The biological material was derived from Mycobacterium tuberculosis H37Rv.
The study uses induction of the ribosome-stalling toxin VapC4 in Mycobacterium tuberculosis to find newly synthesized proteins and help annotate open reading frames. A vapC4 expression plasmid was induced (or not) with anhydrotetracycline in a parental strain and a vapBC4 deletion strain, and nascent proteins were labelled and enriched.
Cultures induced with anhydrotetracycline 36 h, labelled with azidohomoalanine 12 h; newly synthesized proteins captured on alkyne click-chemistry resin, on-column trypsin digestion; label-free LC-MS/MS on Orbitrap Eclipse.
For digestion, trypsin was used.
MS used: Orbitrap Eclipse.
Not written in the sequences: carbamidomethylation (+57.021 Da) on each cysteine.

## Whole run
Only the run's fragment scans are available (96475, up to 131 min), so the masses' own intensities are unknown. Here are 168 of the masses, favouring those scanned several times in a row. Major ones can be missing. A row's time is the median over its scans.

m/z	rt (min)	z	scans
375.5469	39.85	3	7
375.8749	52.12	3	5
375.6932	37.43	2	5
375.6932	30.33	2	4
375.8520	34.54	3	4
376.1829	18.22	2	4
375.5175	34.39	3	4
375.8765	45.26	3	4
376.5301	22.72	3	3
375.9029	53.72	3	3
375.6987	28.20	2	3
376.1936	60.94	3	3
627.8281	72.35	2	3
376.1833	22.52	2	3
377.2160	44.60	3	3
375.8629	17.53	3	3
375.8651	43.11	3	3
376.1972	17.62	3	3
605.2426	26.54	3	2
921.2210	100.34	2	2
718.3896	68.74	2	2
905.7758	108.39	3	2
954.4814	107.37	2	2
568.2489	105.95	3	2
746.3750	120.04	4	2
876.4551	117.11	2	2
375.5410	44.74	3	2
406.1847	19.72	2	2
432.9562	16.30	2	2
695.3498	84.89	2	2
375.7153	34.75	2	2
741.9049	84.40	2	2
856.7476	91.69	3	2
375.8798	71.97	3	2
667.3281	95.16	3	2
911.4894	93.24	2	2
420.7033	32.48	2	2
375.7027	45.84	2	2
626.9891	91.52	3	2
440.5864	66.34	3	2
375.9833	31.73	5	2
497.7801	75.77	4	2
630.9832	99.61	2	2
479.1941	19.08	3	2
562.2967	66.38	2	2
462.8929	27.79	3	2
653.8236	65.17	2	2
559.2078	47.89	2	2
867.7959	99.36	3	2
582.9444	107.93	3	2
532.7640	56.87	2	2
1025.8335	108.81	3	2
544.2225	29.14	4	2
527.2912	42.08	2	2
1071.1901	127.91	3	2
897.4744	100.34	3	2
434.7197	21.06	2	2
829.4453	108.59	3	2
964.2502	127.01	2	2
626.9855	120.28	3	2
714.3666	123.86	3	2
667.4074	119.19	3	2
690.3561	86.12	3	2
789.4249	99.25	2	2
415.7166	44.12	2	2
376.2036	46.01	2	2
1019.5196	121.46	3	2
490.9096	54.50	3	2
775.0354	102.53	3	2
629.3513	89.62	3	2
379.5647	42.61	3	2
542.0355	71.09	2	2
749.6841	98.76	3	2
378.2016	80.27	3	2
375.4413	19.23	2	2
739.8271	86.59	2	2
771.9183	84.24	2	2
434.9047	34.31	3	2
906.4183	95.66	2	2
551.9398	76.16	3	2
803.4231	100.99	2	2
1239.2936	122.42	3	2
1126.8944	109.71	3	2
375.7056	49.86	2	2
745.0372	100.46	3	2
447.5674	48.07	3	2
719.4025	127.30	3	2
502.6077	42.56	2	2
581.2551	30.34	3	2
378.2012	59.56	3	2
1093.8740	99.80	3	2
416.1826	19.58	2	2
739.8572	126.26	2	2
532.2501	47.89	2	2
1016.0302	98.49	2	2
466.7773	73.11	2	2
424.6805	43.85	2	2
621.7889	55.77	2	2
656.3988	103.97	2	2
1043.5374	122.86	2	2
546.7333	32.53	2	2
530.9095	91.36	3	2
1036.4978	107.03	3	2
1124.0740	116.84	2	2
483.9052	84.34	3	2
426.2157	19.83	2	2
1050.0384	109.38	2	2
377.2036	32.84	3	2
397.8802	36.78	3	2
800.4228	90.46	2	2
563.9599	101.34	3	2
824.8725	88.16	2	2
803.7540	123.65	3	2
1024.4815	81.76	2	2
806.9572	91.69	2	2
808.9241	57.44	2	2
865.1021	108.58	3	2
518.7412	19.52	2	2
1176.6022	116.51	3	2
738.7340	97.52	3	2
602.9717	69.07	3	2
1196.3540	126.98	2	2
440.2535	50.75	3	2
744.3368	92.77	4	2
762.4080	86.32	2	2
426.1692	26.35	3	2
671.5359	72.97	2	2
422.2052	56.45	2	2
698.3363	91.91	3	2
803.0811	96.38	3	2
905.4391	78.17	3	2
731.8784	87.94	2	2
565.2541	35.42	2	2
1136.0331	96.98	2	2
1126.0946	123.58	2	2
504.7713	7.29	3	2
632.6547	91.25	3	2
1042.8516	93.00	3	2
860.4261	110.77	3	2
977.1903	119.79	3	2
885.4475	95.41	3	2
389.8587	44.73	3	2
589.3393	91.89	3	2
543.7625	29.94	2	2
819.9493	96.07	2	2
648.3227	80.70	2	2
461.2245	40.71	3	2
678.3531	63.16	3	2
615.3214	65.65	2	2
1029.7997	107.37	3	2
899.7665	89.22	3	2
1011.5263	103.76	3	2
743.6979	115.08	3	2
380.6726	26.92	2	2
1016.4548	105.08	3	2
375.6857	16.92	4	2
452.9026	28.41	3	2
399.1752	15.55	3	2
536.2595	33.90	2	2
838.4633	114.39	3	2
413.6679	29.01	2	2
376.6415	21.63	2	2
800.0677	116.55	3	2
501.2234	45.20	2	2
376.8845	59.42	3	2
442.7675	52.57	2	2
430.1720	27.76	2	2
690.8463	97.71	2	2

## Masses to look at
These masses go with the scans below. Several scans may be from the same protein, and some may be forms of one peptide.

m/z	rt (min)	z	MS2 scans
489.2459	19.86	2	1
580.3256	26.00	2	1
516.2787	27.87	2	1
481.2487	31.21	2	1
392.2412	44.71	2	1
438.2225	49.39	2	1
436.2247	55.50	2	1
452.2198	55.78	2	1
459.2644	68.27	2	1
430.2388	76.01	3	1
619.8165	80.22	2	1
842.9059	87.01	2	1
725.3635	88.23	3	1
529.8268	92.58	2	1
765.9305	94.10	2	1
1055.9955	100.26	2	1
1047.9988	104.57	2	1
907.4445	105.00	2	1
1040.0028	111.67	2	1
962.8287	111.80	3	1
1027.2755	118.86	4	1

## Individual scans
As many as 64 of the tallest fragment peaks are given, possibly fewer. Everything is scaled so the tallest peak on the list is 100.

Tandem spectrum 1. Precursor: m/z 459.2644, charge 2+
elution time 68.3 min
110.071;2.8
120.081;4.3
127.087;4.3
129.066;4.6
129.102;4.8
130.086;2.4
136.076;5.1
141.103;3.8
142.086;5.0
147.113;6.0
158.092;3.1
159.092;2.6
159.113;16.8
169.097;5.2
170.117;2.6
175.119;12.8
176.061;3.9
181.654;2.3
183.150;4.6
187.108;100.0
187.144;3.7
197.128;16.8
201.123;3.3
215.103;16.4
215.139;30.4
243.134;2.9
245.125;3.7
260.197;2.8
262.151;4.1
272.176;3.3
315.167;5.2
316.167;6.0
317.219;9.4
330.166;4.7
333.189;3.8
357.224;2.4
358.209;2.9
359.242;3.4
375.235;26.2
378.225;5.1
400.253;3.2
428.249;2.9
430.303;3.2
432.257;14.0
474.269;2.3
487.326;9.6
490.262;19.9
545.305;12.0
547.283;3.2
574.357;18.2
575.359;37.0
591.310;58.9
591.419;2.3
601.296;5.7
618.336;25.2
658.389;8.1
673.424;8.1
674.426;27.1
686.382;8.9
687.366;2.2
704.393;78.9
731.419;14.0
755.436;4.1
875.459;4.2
Matched peaks:
175.119  y1 +R
333.189  y3 +TG
432.257  y4 +V
618.336  y5 +W
731.419  y6 +I
187.108  b2 +SV
686.382  b6
158.092  y1-NH3
169.097  b2-H2O
159.113  a2
658.389  a6
159.092  immonium W
Ranking: {"SVIWVTGR": "99%"}
From: Conserved protein (Rv3256c, O05899)
Another precursor seems to contribute: EIVSGLGLK (2+), giving y1 147.113, b2 243.134, y2 260.197, y3 317.219, y4 430.303, y5 487.326, y6 574.357, y7 673.424

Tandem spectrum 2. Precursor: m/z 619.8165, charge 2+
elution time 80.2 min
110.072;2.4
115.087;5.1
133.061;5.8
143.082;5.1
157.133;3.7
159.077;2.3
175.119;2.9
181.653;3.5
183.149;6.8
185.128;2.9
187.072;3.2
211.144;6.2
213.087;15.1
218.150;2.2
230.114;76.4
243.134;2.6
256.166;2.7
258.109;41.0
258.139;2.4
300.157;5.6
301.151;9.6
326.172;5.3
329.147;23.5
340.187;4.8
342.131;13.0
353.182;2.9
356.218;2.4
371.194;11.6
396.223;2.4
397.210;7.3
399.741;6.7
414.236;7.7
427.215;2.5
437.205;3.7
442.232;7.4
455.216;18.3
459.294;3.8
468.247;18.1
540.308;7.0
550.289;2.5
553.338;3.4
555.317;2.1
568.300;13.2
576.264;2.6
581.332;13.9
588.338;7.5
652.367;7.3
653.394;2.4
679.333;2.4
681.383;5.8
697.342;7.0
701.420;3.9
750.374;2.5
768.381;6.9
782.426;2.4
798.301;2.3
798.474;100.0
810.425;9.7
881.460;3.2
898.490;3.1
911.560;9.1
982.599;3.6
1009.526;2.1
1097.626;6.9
Matched peaks:
133.061  y1 +N
230.114  y2 +P
211.144  b2 +LP
326.172  b3 +D
455.216  b4 +E
568.300  b5 +L
681.383  b6 +L
810.425  b7 +E
881.460  b8 +A
1009.526  b9 +Q
213.087  y2-NH3
437.205  b4-H2O
550.289  b5-H2O
183.149  a2
782.426  a7
329.147  internal EAQ
342.131  internal PDE
356.218  internal ELL
442.232  internal LEAQ
697.342  internal PDELLE
Ranking: {"LPDELLEAQPN": "99%"}
From: DNA-directed RNA polymerase subunit beta (rpoB, P9WGY9)

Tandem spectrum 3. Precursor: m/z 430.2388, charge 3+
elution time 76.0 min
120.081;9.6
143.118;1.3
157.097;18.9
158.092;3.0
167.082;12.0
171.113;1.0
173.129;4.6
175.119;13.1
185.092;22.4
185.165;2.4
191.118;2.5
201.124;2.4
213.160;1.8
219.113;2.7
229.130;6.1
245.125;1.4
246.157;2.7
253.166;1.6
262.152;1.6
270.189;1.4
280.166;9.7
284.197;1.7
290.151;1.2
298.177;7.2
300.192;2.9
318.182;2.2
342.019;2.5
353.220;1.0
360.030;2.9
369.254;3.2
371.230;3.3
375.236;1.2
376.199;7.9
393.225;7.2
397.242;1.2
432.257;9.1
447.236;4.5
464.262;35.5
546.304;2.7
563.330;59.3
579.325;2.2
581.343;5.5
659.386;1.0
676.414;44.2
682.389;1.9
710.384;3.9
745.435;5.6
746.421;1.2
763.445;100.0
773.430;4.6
Matched peaks:
175.119  y1 +R
262.152  y2 +S
375.236  y3 +L
432.257  y4 +G
579.325  y5 +F
270.189  b2 +LR
581.343  b5 +VPD
710.384  b6 +E
158.092  y1-NH3
245.125  y2-NH3
253.166  b2-NH3
563.330  b5-H2O
682.389  a6
318.182  internal FGL
120.081  immonium F
Ranking: {"LRVPDEFGLSR": "99%"}
From: Conserved protein (Rv3256c, O05899)

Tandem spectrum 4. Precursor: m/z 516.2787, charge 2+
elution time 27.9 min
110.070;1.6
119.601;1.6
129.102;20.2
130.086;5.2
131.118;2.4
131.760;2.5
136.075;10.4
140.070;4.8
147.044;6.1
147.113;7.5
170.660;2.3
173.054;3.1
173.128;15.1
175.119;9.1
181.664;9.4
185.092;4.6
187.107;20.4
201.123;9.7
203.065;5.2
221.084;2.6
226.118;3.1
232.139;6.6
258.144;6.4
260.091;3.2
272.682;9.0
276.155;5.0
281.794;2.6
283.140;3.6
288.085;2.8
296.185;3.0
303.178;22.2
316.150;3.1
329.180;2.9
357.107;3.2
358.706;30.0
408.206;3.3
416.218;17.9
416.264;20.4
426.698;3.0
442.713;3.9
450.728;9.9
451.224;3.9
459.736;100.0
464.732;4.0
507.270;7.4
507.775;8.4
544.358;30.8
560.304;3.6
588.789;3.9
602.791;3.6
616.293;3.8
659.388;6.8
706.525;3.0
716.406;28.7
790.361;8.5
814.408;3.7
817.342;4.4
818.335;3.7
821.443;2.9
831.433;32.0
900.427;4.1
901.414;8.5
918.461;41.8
Matched peaks:
175.119  y1 +R
232.139  y2 +G
303.178  y3 +A
416.264  y4 +L
544.358  y5 +K
272.682  y5++
659.388  y6 +D
716.406  y7 +G
358.706  y7++
831.433  y8 +D
416.218  y8++
918.461  y9 +S
459.736  y9++
201.123  b2 +IS
316.150  b3 +D
616.293  b6 +GDK
814.408  y8-NH3
450.728  y9-H2O++
451.224  y9-NH3++
173.128  a2
507.270  precursor-H2O++
173.054  internal DG
203.065  internal SD
288.085  internal DGD
507.775  precursor-H2O++ 13C
Ranking: {"ISDGDKLAGR": "99%"}
From: DNA-directed RNA polymerase subunit beta (rpoB, P9WGY9)

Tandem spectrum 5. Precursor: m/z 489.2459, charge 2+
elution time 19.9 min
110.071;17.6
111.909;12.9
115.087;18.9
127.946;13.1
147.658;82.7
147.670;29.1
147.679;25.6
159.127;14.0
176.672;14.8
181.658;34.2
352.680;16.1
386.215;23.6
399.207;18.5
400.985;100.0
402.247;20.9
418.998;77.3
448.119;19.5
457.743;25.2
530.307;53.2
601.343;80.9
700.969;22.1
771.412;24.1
Matched peaks:
402.247  y3 +QVR
530.307  y5 +GA
601.343  y6 +A
771.412  y8-CH4SO
115.087  a2
Ranking: {"AASM[+15.9949]AGAQVR": "90%"}
From: Conserved protein (Rv3256c, O05899)

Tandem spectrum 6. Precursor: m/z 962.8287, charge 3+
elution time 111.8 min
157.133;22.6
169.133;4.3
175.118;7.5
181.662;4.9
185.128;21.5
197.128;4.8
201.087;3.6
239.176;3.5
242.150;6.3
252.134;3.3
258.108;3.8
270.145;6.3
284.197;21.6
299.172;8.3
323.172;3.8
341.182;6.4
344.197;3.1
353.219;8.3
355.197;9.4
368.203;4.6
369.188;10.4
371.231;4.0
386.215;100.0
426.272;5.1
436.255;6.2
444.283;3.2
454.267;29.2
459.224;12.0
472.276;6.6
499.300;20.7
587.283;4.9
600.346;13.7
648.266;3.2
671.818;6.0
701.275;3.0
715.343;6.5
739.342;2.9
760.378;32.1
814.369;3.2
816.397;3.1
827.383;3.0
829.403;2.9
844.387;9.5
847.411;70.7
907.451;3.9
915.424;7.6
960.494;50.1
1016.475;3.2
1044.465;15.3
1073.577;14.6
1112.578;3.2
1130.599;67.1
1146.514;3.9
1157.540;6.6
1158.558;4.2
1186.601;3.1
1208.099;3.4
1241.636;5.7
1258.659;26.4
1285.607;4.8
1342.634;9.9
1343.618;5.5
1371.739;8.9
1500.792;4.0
Matched peaks:
175.118  y1 +R
386.215  y3 +PN
499.300  y4 +L
600.346  y5 +T
760.378  y6 +C
847.411  y7 +S
960.494  y8 +L
1073.577  y9 +L
1130.599  y10 +G
1258.659  y11 +Q
1371.739  y12 +L
1500.792  y13 +E
1208.099  y22++
185.128  b2 +AI
284.197  b3 +V
371.231  b4 +S
472.276  b5 +T
1186.601  b12
368.203  y3-H2O
369.188  y3-NH3
829.403  y7-H2O
1112.578  y10-H2O
1241.636  y11-NH3
353.219  b4-H2O
454.267  b5-H2O
157.133  a2
444.283  a5
169.133  internal PV-CO
197.128  internal PV
201.087  internal EA
242.150  internal LQ
258.108  internal QE
299.172  internal LQG
344.197  internal PVF
459.224  internal PVFD
587.283  internal PVFDGA
Ranking: {"AIVSTPVFDGAQEAELQGLLSCTLPNR": "99%"}
From: DNA-directed RNA polymerase subunit beta (rpoB, P9WGY9)

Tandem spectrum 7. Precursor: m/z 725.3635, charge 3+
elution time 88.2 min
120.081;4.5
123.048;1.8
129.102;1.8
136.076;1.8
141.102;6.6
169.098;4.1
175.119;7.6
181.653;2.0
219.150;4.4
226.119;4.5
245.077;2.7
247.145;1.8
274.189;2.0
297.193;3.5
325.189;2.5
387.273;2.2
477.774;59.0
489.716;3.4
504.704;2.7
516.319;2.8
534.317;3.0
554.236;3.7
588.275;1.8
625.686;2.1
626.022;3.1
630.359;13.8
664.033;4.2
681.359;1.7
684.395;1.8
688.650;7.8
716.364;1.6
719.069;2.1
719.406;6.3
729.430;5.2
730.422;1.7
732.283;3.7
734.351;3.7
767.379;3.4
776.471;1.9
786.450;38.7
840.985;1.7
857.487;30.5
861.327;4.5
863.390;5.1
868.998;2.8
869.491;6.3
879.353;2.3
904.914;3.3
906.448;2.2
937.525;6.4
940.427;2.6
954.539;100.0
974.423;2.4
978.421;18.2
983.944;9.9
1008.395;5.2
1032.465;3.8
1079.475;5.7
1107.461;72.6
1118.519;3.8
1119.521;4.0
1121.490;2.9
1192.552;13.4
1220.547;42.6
Matched peaks:
175.119  y1 +R
274.189  y2 +V
387.273  y3 +L
516.319  y4 +E
630.359  y5 +N
729.430  y6 +V
786.450  y7 +G
857.487  y8 +A
954.539  y9 +P
477.774  y9++
534.317  y10++ +L
247.145  b2 +VF
734.351  b6
863.390  b7 +E
978.421  b8 +D
489.716  b8++
1107.461  b9 +E
554.236  b9++
1220.547  b10 +L
219.150  a2
1079.475  a9
1192.552  a10
141.102  internal PA-CO
169.098  internal PA
226.119  internal PAG
245.077  internal ED
325.189  internal PAGV
120.081  immonium F
Ranking: {"VFSREDEDELPAGVNELVR": "99%"}
From: DNA-directed RNA polymerase subunit beta (rpoB, P9WGY9)

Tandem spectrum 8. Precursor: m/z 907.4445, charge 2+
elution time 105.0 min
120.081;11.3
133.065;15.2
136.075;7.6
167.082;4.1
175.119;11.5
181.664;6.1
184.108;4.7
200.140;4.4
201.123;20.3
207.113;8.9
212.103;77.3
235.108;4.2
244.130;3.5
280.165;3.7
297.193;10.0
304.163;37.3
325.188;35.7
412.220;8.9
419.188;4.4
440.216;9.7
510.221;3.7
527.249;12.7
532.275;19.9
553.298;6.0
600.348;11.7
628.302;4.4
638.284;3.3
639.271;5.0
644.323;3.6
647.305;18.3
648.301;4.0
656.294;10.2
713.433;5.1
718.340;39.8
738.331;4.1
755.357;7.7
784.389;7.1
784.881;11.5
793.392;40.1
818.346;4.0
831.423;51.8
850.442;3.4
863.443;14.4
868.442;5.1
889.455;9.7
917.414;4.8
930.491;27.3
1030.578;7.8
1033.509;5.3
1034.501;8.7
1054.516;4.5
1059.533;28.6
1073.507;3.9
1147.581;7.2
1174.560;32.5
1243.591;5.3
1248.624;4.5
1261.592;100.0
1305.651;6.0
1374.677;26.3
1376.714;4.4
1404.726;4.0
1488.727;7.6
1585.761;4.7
Matched peaks:
175.119  y1 +R
304.163  y2 +E
419.188  y3 +D
532.275  y4 +L
647.305  y5 +D
718.340  y6 +A
831.423  y7 +L
930.491  y8 +V
1059.533  y9 +E
1174.560  y10 +D
1261.592  y11 +S
1374.677  y12 +I
1488.727  y13 +N
1585.761  y14 +P
793.392  y14++
440.216  b4
553.298  b5 +I
755.357  b7 +SD
1243.591  y11-H2O
784.389  y14-H2O++
784.881  y14-NH3++
738.331  b7-NH3
201.123  a2
412.220  a4
184.108  internal PN-CO
212.103  internal PN
325.188  internal IPN
527.249  internal PNISD
656.294  internal PNISDE
Ranking: {"DIPNISDEVLADLDER": "99%"}
From: DNA-directed RNA polymerase subunit beta (rpoB, P9WGY9)

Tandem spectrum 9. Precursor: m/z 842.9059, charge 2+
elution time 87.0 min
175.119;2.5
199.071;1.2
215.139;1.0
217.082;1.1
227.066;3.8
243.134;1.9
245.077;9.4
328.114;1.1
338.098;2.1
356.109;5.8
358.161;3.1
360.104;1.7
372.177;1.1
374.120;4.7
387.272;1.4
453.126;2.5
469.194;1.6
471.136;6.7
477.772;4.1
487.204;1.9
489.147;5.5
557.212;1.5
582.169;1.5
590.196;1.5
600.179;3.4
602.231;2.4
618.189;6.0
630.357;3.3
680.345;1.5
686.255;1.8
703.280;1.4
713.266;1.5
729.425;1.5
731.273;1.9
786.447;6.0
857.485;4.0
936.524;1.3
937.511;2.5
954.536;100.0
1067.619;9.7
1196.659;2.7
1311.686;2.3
Compared with scan 7, this peptide measures about 489.27 Da lighter. Recurring here: scan 7's y1, y3, y5, y6, y7, y8, y9 and y9++. Shifted by that mass: that scan's b6 to 245.077 (b2 here), b7 to 374.120 (b3 here), b8 to 489.147 (b4 here), b9 to 618.189 (b5 here), b10 to 731.273 (b6 here).
Matched peaks:
175.119  y1 +R
387.272  y3 +LV
630.357  y5 +NE
729.425  y6 +V
786.447  y7 +G
857.485  y8 +A
954.536  y9 +P
477.772  y9++
1067.619  y10 +L
1196.659  y11 +E
1311.686  y12 +D
245.077  b2 +ED
374.120  b3 +E
489.147  b4 +D
618.189  b5 +E
731.273  b6 +L
936.524  y9-H2O
937.511  y9-NH3
227.066  b2-H2O
356.109  b3-H2O
471.136  b4-H2O
600.179  b5-H2O
713.266  b6-H2O
217.082  a2
590.196  a5
703.280  a6
215.139  internal EL-CO
243.134  internal EL
358.161  internal DEL
360.104  internal DED
487.204  internal EDEL
Ranking: {"EDEDELPAGVNELVR": "99%"}
From: DNA-directed RNA polymerase subunit beta (rpoB, P9WGY9)

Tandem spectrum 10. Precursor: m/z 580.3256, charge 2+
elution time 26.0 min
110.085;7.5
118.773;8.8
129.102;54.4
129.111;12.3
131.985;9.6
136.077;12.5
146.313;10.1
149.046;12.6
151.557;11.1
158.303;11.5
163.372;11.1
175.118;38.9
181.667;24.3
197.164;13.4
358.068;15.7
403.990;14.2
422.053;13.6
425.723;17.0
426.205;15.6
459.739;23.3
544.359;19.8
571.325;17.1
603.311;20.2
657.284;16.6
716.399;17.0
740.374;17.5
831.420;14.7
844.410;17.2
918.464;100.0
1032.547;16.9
Compared with scan 4, this peptide measures about 128.09 Da heavier. Shared peaks include scan 4's y1, y5, y7, y8, y9 and y9++.
Matched peaks:
175.118  y1 +R
544.359  y5
716.399  y7 +GD
831.420  y8 +D
918.464  y9 +S
459.739  y9++
571.325  precursor-H2O++
Ranking: {"KISDGDKLAGR": "99%"}
From: DNA-directed RNA polymerase subunit beta (rpoB, P9WGY9)

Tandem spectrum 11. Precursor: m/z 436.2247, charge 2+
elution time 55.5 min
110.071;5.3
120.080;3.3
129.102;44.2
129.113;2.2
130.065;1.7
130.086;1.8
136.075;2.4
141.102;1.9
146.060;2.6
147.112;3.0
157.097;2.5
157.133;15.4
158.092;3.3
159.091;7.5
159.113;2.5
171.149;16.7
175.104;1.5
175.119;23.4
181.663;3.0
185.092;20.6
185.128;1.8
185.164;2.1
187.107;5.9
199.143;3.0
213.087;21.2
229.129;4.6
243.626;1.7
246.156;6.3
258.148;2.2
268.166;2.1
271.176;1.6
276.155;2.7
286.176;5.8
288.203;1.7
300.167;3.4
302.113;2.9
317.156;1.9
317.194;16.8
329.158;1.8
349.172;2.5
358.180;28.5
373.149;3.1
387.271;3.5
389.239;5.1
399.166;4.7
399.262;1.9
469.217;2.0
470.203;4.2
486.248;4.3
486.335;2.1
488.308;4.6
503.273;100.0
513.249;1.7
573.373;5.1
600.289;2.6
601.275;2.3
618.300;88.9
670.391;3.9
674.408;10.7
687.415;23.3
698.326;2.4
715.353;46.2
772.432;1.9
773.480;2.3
Matched peaks:
175.119  y1 +R
246.156  y2 +A
317.194  y3 +A
503.273  y4 +W
618.300  y5 +D
715.353  y6 +P
358.180  y6++
157.097  b2 +GV
158.092  y1-NH3
229.129  y2-NH3
300.167  y3-NH3
486.248  y4-NH3
243.626  y4-NH3++
600.289  y5-H2O
601.275  y5-NH3
698.326  y6-NH3
349.172  y6-H2O++
129.102  a2
185.092  internal PD-CO
213.087  internal PD
302.113  internal DW
329.158  internal WAA
373.149  internal DWA
399.166  internal PDW
470.203  internal PDWA
129.113  immonium R
159.091  immonium W
Ranking: {"GVPDWAAR": "99%"}
From: DNA-directed RNA polymerase subunit beta (rpoB, P9WGY9)
Another precursor seems to contribute: VVSVVLEK (2+), giving y1 147.112, b2 199.143, y2 276.155, b3 286.176, y3 389.239, y4 488.308, y6 674.408, y7 773.480

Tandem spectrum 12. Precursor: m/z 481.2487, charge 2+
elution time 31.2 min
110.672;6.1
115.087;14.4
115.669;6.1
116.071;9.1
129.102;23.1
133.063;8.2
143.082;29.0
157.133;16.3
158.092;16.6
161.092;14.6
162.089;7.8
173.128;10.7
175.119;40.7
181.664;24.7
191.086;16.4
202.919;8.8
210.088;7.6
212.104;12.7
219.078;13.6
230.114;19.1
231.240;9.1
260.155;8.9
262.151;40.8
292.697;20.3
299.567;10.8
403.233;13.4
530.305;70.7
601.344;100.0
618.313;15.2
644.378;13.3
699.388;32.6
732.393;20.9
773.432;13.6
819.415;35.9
Matched peaks:
175.119  y1 +R
530.305  y5
601.344  y6 +A
819.415  y8 +SM
143.082  b2 +AA
230.114  b3 +S
158.092  y1-NH3
212.104  b3-H2O
115.087  a2
Ranking: {"AASMAGAQVR": "99%"}
From: Conserved protein (Rv3256c, O05899)

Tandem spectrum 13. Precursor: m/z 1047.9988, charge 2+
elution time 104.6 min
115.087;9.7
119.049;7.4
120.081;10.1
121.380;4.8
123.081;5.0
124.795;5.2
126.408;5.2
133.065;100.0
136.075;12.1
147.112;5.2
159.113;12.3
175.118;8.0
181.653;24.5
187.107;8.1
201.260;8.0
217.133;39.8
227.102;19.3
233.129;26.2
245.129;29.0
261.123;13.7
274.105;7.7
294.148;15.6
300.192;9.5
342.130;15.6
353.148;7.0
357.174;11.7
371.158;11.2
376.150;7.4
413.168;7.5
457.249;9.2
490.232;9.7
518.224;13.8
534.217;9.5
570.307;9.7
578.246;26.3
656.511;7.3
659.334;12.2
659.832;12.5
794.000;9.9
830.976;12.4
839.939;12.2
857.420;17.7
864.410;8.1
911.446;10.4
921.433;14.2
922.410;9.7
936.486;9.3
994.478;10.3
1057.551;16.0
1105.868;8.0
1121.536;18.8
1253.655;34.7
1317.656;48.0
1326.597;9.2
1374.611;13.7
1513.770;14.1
Matched peaks:
147.112  y1 +K
294.148  y2 +M[+15.9949]
864.410  y6
921.433  y7 +G
1121.536  y9 +TV
1317.656  y11 +PV
659.334  y11++
911.446  y15++
274.105  b3 +SGE
371.158  b4 +P
518.224  b5 +F
857.420  y7-CH4SO
1253.655  y11-CH4SO
1513.770  y13-CH4SO
353.148  b4-H2O
490.232  a5
300.192  internal VTV
120.081  immonium F
136.075  immonium Y
659.832  y11++ 13C
Ranking: {"SGEPFPYPVTVGYMYIM[+15.9949]K": "95%"}
From: DNA-directed RNA polymerase subunit beta (rpoB, P9WGY9)

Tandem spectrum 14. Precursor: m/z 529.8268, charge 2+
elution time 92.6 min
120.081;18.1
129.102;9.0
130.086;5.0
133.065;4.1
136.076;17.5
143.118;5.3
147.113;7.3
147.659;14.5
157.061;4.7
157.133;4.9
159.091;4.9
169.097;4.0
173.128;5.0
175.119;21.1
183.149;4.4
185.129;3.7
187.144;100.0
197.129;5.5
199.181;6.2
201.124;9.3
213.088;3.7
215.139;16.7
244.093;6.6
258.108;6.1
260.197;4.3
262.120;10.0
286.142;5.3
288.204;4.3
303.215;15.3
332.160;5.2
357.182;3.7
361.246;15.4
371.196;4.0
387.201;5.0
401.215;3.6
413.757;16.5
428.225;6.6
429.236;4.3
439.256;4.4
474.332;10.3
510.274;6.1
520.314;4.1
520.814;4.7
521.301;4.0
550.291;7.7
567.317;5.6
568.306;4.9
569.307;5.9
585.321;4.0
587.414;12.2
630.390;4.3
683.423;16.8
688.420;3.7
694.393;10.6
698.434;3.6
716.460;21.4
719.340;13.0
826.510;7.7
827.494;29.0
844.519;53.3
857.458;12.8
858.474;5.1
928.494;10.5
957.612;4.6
Matched peaks:
147.113  y1 +K
260.197  y2 +I
361.246  y3 +T
474.332  y4 +L
587.414  y5 +L
716.460  y6 +E
844.519  y7 +Q
957.612  y8 +L
215.139  b2 +TL
585.321  b5 +QEL
129.102  y1-H2O
130.086  y1-NH3
826.510  y7-H2O
827.494  y7-NH3
413.757  y7-H2O++
197.129  b2-H2O
567.317  b5-H2O
568.306  b5-NH3
187.144  a2
258.108  internal QE
371.196  internal LQE
Ranking: {"TLQELLTIK": "99%"}
From: DNA-directed RNA polymerase subunit beta (rpoB, P9WGY9)

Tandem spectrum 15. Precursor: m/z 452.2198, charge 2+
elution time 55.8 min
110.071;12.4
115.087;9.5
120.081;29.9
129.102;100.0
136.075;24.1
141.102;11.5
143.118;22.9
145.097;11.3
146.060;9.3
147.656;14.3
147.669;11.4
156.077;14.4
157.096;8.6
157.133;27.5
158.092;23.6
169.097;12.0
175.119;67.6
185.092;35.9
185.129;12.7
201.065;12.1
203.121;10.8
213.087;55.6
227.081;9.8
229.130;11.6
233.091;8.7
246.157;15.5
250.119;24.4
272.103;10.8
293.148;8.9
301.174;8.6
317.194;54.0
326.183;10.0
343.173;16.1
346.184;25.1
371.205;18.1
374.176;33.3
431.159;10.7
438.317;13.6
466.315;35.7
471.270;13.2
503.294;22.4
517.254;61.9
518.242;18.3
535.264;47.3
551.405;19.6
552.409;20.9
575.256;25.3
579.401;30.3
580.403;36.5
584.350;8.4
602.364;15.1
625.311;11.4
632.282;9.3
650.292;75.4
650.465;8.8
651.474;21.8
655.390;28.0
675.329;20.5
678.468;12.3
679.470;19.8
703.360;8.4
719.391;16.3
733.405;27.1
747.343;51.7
Against scan 11, this peptide measures about 31.99 Da heavier. Shared peaks include scan 11's b2, y1, y2 and y3. Shifted by that mass, divided by the ion's charge: that scan's y4 to 535.264, y5 to 650.292, y6 to 747.343, y6++ to 374.176.
Matched peaks:
175.119  y1 +R
246.157  y2 +A
317.194  y3 +A
535.264  y4 +W[+31.9898]
650.292  y5 +D
747.343  y6 +P
374.176  y6++
157.096  b2 +GV
158.092  y1-NH3
229.130  y2-NH3
517.254  y4-H2O
518.242  y4-NH3
632.282  y5-H2O
129.102  a2
431.159  internal PDW[+31.9898]
Ranking: {"GVPDW[+31.9898]AAR": "90%"}
From: DNA-directed RNA polymerase subunit beta (rpoB, P9WGY9)

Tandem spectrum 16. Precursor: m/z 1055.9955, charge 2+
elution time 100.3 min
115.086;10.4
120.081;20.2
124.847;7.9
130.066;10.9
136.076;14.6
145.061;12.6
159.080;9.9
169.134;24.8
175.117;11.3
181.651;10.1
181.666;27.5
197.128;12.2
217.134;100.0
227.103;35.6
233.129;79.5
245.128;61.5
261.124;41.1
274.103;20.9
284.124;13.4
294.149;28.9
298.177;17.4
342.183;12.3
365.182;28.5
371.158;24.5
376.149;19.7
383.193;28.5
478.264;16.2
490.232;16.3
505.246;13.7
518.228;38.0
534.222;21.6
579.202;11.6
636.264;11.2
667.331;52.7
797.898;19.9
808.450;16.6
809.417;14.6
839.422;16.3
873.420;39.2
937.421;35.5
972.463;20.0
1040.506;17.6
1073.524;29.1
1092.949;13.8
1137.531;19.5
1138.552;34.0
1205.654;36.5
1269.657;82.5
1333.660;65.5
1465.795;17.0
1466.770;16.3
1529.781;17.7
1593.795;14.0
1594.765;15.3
Against scan 13, this peptide measures about 15.99 Da heavier. Shared peaks include scan 13's b3, b4, b5 and y2. Moved by the same mass, divided by the ion's charge: scan 13's y7 to 937.421, y9 to 1137.531, y11 to 1333.660, y11++ to 667.331.
Matched peaks:
294.149  y2 +M[+15.9949]K
937.421  y7
1137.531  y9 +TV
1333.660  y11 +PV
667.331  y11++
1593.795  y13 +PY
145.061  b2 +SG
274.103  b3 +E
371.158  b4 +P
518.228  b5 +F
873.420  y7-CH4SO
1269.657  y11-CH4SO
1529.781  y13-CH4SO
490.232  a5
284.124  internal GEP
298.177  internal PVT
342.183  internal PFP
505.246  internal PFPY
120.081  immonium F
136.076  immonium Y
Ranking: {"SGEPFPYPVTVGYM[+15.9949]YIM[+15.9949]K": "90%"}
From: DNA-directed RNA polymerase subunit beta (rpoB, P9WGY9)

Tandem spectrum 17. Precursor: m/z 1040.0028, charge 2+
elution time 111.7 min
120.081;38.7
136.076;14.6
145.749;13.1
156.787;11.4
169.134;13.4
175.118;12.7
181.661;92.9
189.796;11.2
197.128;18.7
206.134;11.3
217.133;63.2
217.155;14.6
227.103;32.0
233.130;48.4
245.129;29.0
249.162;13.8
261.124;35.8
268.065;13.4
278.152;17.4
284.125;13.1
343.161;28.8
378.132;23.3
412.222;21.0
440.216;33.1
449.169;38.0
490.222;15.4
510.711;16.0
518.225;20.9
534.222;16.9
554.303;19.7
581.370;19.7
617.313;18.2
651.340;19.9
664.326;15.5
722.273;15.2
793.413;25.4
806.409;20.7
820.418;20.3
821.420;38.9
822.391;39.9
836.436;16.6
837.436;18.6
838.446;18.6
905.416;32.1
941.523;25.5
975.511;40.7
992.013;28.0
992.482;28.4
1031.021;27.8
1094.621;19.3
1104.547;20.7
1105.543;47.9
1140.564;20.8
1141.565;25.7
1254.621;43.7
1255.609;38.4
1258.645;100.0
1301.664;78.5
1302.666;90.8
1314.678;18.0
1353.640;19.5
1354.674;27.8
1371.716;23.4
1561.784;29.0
Relative to scan 13, the neutral mass is about 15.99 Da lighter. Shared peaks include that scan's b5. Moved by the same mass, divided by the ion's charge: scan 13's y2 to 278.152, y9 to 1105.543, y11 to 1301.664, y11++ to 651.340.
Matched peaks:
278.152  y2 +MK
554.303  y4 +YI
905.416  y7 +GYM
1105.543  y9 +TV
1301.664  y11 +PV
651.340  y11++
1561.784  y13 +PY
518.225  b5
261.124  y2-NH3
120.081  immonium F
136.076  immonium Y
1302.666  y11 13C
Ranking: {"SGEPFPYPVTVGYMYIMK": "90%"}
From: DNA-directed RNA polymerase subunit beta (rpoB, P9WGY9)

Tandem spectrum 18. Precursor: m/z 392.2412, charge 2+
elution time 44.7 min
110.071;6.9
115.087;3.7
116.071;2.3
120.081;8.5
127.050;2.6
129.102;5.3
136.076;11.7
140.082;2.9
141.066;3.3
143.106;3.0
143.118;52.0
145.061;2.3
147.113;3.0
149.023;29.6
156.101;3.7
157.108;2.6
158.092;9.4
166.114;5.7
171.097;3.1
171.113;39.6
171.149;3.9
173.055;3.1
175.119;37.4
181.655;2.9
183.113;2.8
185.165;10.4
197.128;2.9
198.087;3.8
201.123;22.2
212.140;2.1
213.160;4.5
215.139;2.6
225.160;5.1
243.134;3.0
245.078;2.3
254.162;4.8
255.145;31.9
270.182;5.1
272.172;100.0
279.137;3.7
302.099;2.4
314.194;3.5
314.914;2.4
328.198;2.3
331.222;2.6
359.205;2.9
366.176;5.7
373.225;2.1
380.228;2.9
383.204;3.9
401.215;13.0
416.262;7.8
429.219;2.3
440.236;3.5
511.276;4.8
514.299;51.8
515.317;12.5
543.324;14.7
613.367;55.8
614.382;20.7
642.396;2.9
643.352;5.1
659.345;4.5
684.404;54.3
Matched peaks:
175.119  y1 +R
272.172  y2 +P
401.215  y3 +E
514.299  y4 +L
613.367  y5 +V
684.404  y6 +A
171.113  b2 +VA
270.182  b3 +V
157.108  y1-H2O
158.092  y1-NH3
254.162  y2-H2O
255.145  y2-NH3
383.204  y3-H2O
143.118  a2
185.165  internal VL-CO
213.160  internal VL
215.139  internal LE-CO
243.134  internal LE
Ranking: {"VAVLEPR": "99%"}
From: Conserved protein (Rv3256c, O05899)

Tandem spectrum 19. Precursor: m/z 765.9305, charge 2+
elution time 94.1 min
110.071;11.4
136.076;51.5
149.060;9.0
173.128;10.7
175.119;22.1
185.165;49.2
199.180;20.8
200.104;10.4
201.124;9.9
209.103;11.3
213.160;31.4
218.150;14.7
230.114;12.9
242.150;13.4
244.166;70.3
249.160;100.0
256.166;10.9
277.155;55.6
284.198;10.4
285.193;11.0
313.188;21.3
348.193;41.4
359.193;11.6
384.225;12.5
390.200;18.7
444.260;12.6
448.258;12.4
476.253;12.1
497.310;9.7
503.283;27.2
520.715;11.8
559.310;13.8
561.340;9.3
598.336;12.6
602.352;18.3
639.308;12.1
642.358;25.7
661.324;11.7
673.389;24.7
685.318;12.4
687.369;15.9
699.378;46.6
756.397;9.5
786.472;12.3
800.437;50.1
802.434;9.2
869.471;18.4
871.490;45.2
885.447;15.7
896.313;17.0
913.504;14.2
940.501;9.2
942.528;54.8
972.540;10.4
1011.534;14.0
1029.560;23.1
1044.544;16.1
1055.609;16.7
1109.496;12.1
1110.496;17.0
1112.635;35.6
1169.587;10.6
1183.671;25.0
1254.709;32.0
Matched peaks:
244.166  y2 +PK
359.193  y3 +D
559.310  y5 +TV
687.369  y6 +Q
871.490  y8 +AL
942.528  y9 +A
1055.609  y10 +L
1112.635  y11 +G
1183.671  y12 +A
1254.709  y13 +A
277.155  b2 +YL
348.193  b3 +A
476.253  b5 +AG
642.358  b7-H2O
249.160  a2
448.258  a5
173.128  internal TV-CO
200.104  internal AAG
201.124  internal TV
230.114  internal QT
242.150  internal LQ
256.166  internal LAA
313.188  internal ALQ
384.225  internal AALQ
136.076  immonium Y
Ranking: {"YLAAGLAALQTVDPK": "99%"}
From: Conserved protein (Rv3256c, O05899)

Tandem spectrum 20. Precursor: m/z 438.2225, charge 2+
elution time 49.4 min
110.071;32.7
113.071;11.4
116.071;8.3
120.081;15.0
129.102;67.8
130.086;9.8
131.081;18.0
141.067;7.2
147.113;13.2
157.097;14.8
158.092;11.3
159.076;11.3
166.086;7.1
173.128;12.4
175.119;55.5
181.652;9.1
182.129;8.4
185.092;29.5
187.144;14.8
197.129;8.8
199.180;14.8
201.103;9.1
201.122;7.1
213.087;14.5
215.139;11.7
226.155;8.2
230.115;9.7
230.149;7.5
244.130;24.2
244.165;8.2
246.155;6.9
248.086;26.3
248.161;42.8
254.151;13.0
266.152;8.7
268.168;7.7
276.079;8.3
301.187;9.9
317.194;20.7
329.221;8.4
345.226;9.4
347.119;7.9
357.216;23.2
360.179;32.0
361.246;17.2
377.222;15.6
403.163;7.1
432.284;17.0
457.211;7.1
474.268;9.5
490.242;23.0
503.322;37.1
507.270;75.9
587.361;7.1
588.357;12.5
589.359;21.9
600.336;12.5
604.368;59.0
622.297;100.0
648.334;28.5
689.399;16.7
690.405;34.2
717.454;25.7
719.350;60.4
Relative to scan 11, the neutral mass is about 4.00 Da heavier. Recurring here: that scan's b2, y1, y2 and y3. Shifted by that mass, divided by the ion's charge: that scan's y4 to 507.270, y5 to 622.297, y6 to 719.350, y6++ to 360.179.
Matched peaks:
175.119  y1 +R
246.155  y2 +A
317.194  y3 +A
507.270  y4 +W[+3.9949]
622.297  y5 +D
719.350  y6 +P
360.179  y6++
157.097  b2 +GV
254.151  b3 +P
158.092  y1-NH3
490.242  y4-NH3
129.102  a2
226.155  a3
403.163  internal PDW[+3.9949]
Ranking: {"GVPDW[+3.9949]AAR": "90%"}
From: DNA-directed RNA polymerase subunit beta (rpoB, P9WGY9)

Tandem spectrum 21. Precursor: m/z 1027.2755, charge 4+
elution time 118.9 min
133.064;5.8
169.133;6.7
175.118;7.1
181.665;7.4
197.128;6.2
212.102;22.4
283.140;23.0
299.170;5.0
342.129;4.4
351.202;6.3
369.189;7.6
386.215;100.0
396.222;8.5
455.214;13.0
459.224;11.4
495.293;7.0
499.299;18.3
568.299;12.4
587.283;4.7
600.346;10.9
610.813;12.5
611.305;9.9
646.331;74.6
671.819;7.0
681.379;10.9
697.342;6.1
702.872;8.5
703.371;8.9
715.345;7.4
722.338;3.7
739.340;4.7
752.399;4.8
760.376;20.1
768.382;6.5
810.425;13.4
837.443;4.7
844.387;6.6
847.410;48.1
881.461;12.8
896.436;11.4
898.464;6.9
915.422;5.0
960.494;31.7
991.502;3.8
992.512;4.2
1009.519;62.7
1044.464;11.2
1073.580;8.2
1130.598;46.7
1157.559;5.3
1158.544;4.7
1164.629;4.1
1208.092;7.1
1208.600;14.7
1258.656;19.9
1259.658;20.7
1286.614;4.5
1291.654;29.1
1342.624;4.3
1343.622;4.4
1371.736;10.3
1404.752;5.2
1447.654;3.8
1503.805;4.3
Compared with scan 6, this peptide measures about 1219.61 Da heavier. The peaks in common include scan 6's y6, y7, y8, y9, y10, y11, y12 and y22++. Shifted by that mass: scan 6's b3 to 1503.805 (b14 here).
Matched peaks:
175.118  y1 +R
386.215  y3 +PN
499.299  y4 +L
600.346  y5 +T
760.376  y6 +C
847.410  y7 +S
960.494  y8 +L
1073.580  y9 +L
1130.598  y10 +G
1258.656  y11 +Q
1371.736  y12 +L
1208.092  y22++
455.214  b4
568.299  b5 +L
681.379  b6 +L
810.425  b7 +E
881.461  b8 +A
1009.519  b9 +Q
1291.654  b12 +PNA
1503.805  b14 +IV
369.189  y3-NH3
991.502  b9-H2O
169.133  internal PV-CO
197.128  internal PV
212.102  internal PN
283.140  internal PNA
299.170  internal NAI
342.129  internal PDE
396.222  internal PNAI
459.224  internal PVFD
495.293  internal PNAIV
587.283  internal PVFDGA
697.342  internal PDELLE
992.512  b9-H2O 13C
1208.600  y22++ 13C
1259.658  y11 13C
Ranking: {"LPDELLEAQPNAIVSTPVFDGAQEAELQGLLSCTLPNR": "99%"}
From: DNA-directed RNA polymerase subunit beta (rpoB, P9WGY9)

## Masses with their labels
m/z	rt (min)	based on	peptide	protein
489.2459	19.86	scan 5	AASM[+15.9949]AGAQVR	Conserved protein (O05899)
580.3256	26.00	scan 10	KISDGDKLAGR	rpoB
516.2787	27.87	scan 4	ISDGDKLAGR	rpoB
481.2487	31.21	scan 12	AASMAGAQVR	Conserved protein (O05899)
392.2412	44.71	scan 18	VAVLEPR	Conserved protein (O05899)
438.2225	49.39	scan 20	GVPDW[+3.9949]AAR	rpoB
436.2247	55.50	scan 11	GVPDWAAR	rpoB
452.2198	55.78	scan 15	GVPDW[+31.9898]AAR	rpoB
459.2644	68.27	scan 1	SVIWVTGR	Conserved protein (O05899)
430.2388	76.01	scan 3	LRVPDEFGLSR	Conserved protein (O05899)
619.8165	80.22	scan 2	LPDELLEAQPN	rpoB
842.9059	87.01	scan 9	EDEDELPAGVNELVR	rpoB
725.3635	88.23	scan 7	VFSREDEDELPAGVNELVR	rpoB
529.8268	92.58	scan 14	TLQELLTIK	rpoB
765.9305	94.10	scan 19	YLAAGLAALQTVDPK	Conserved protein (O05899)
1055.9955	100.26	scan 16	SGEPFPYPVTVGYM[+15.9949]YIM[+15.9949]K	rpoB
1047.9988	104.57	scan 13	SGEPFPYPVTVGYMYIM[+15.9949]K	rpoB
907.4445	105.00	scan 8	DIPNISDEVLADLDER	rpoB
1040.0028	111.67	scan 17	SGEPFPYPVTVGYMYIMK	rpoB
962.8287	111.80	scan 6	AIVSTPVFDGAQEAELQGLLSCTLPNR	rpoB
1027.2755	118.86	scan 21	LPDELLEAQPNAIVSTPVFDGAQEAELQGLLSCTLPNR	rpoB

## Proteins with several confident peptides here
- Scans 1, 3, 5, 12, 18 and 19: 5 peptides of Conserved protein (Rv3256c, O05899). These scans cover residues 26-35, 57-64 and 146-178 of its 346 residues.
- Scans 2, 4, 6, 7, 8, 9, 10, 11, 13, 14, 15, 16, 17, 20 and 21: 11 peptides of DNA-directed RNA polymerase subunit beta (rpoB, P9WGY9). These scans cover residues 772-787, 852-870, 878-888, 951-996, 1015-1032 and 1084-1092 of its 1178 residues.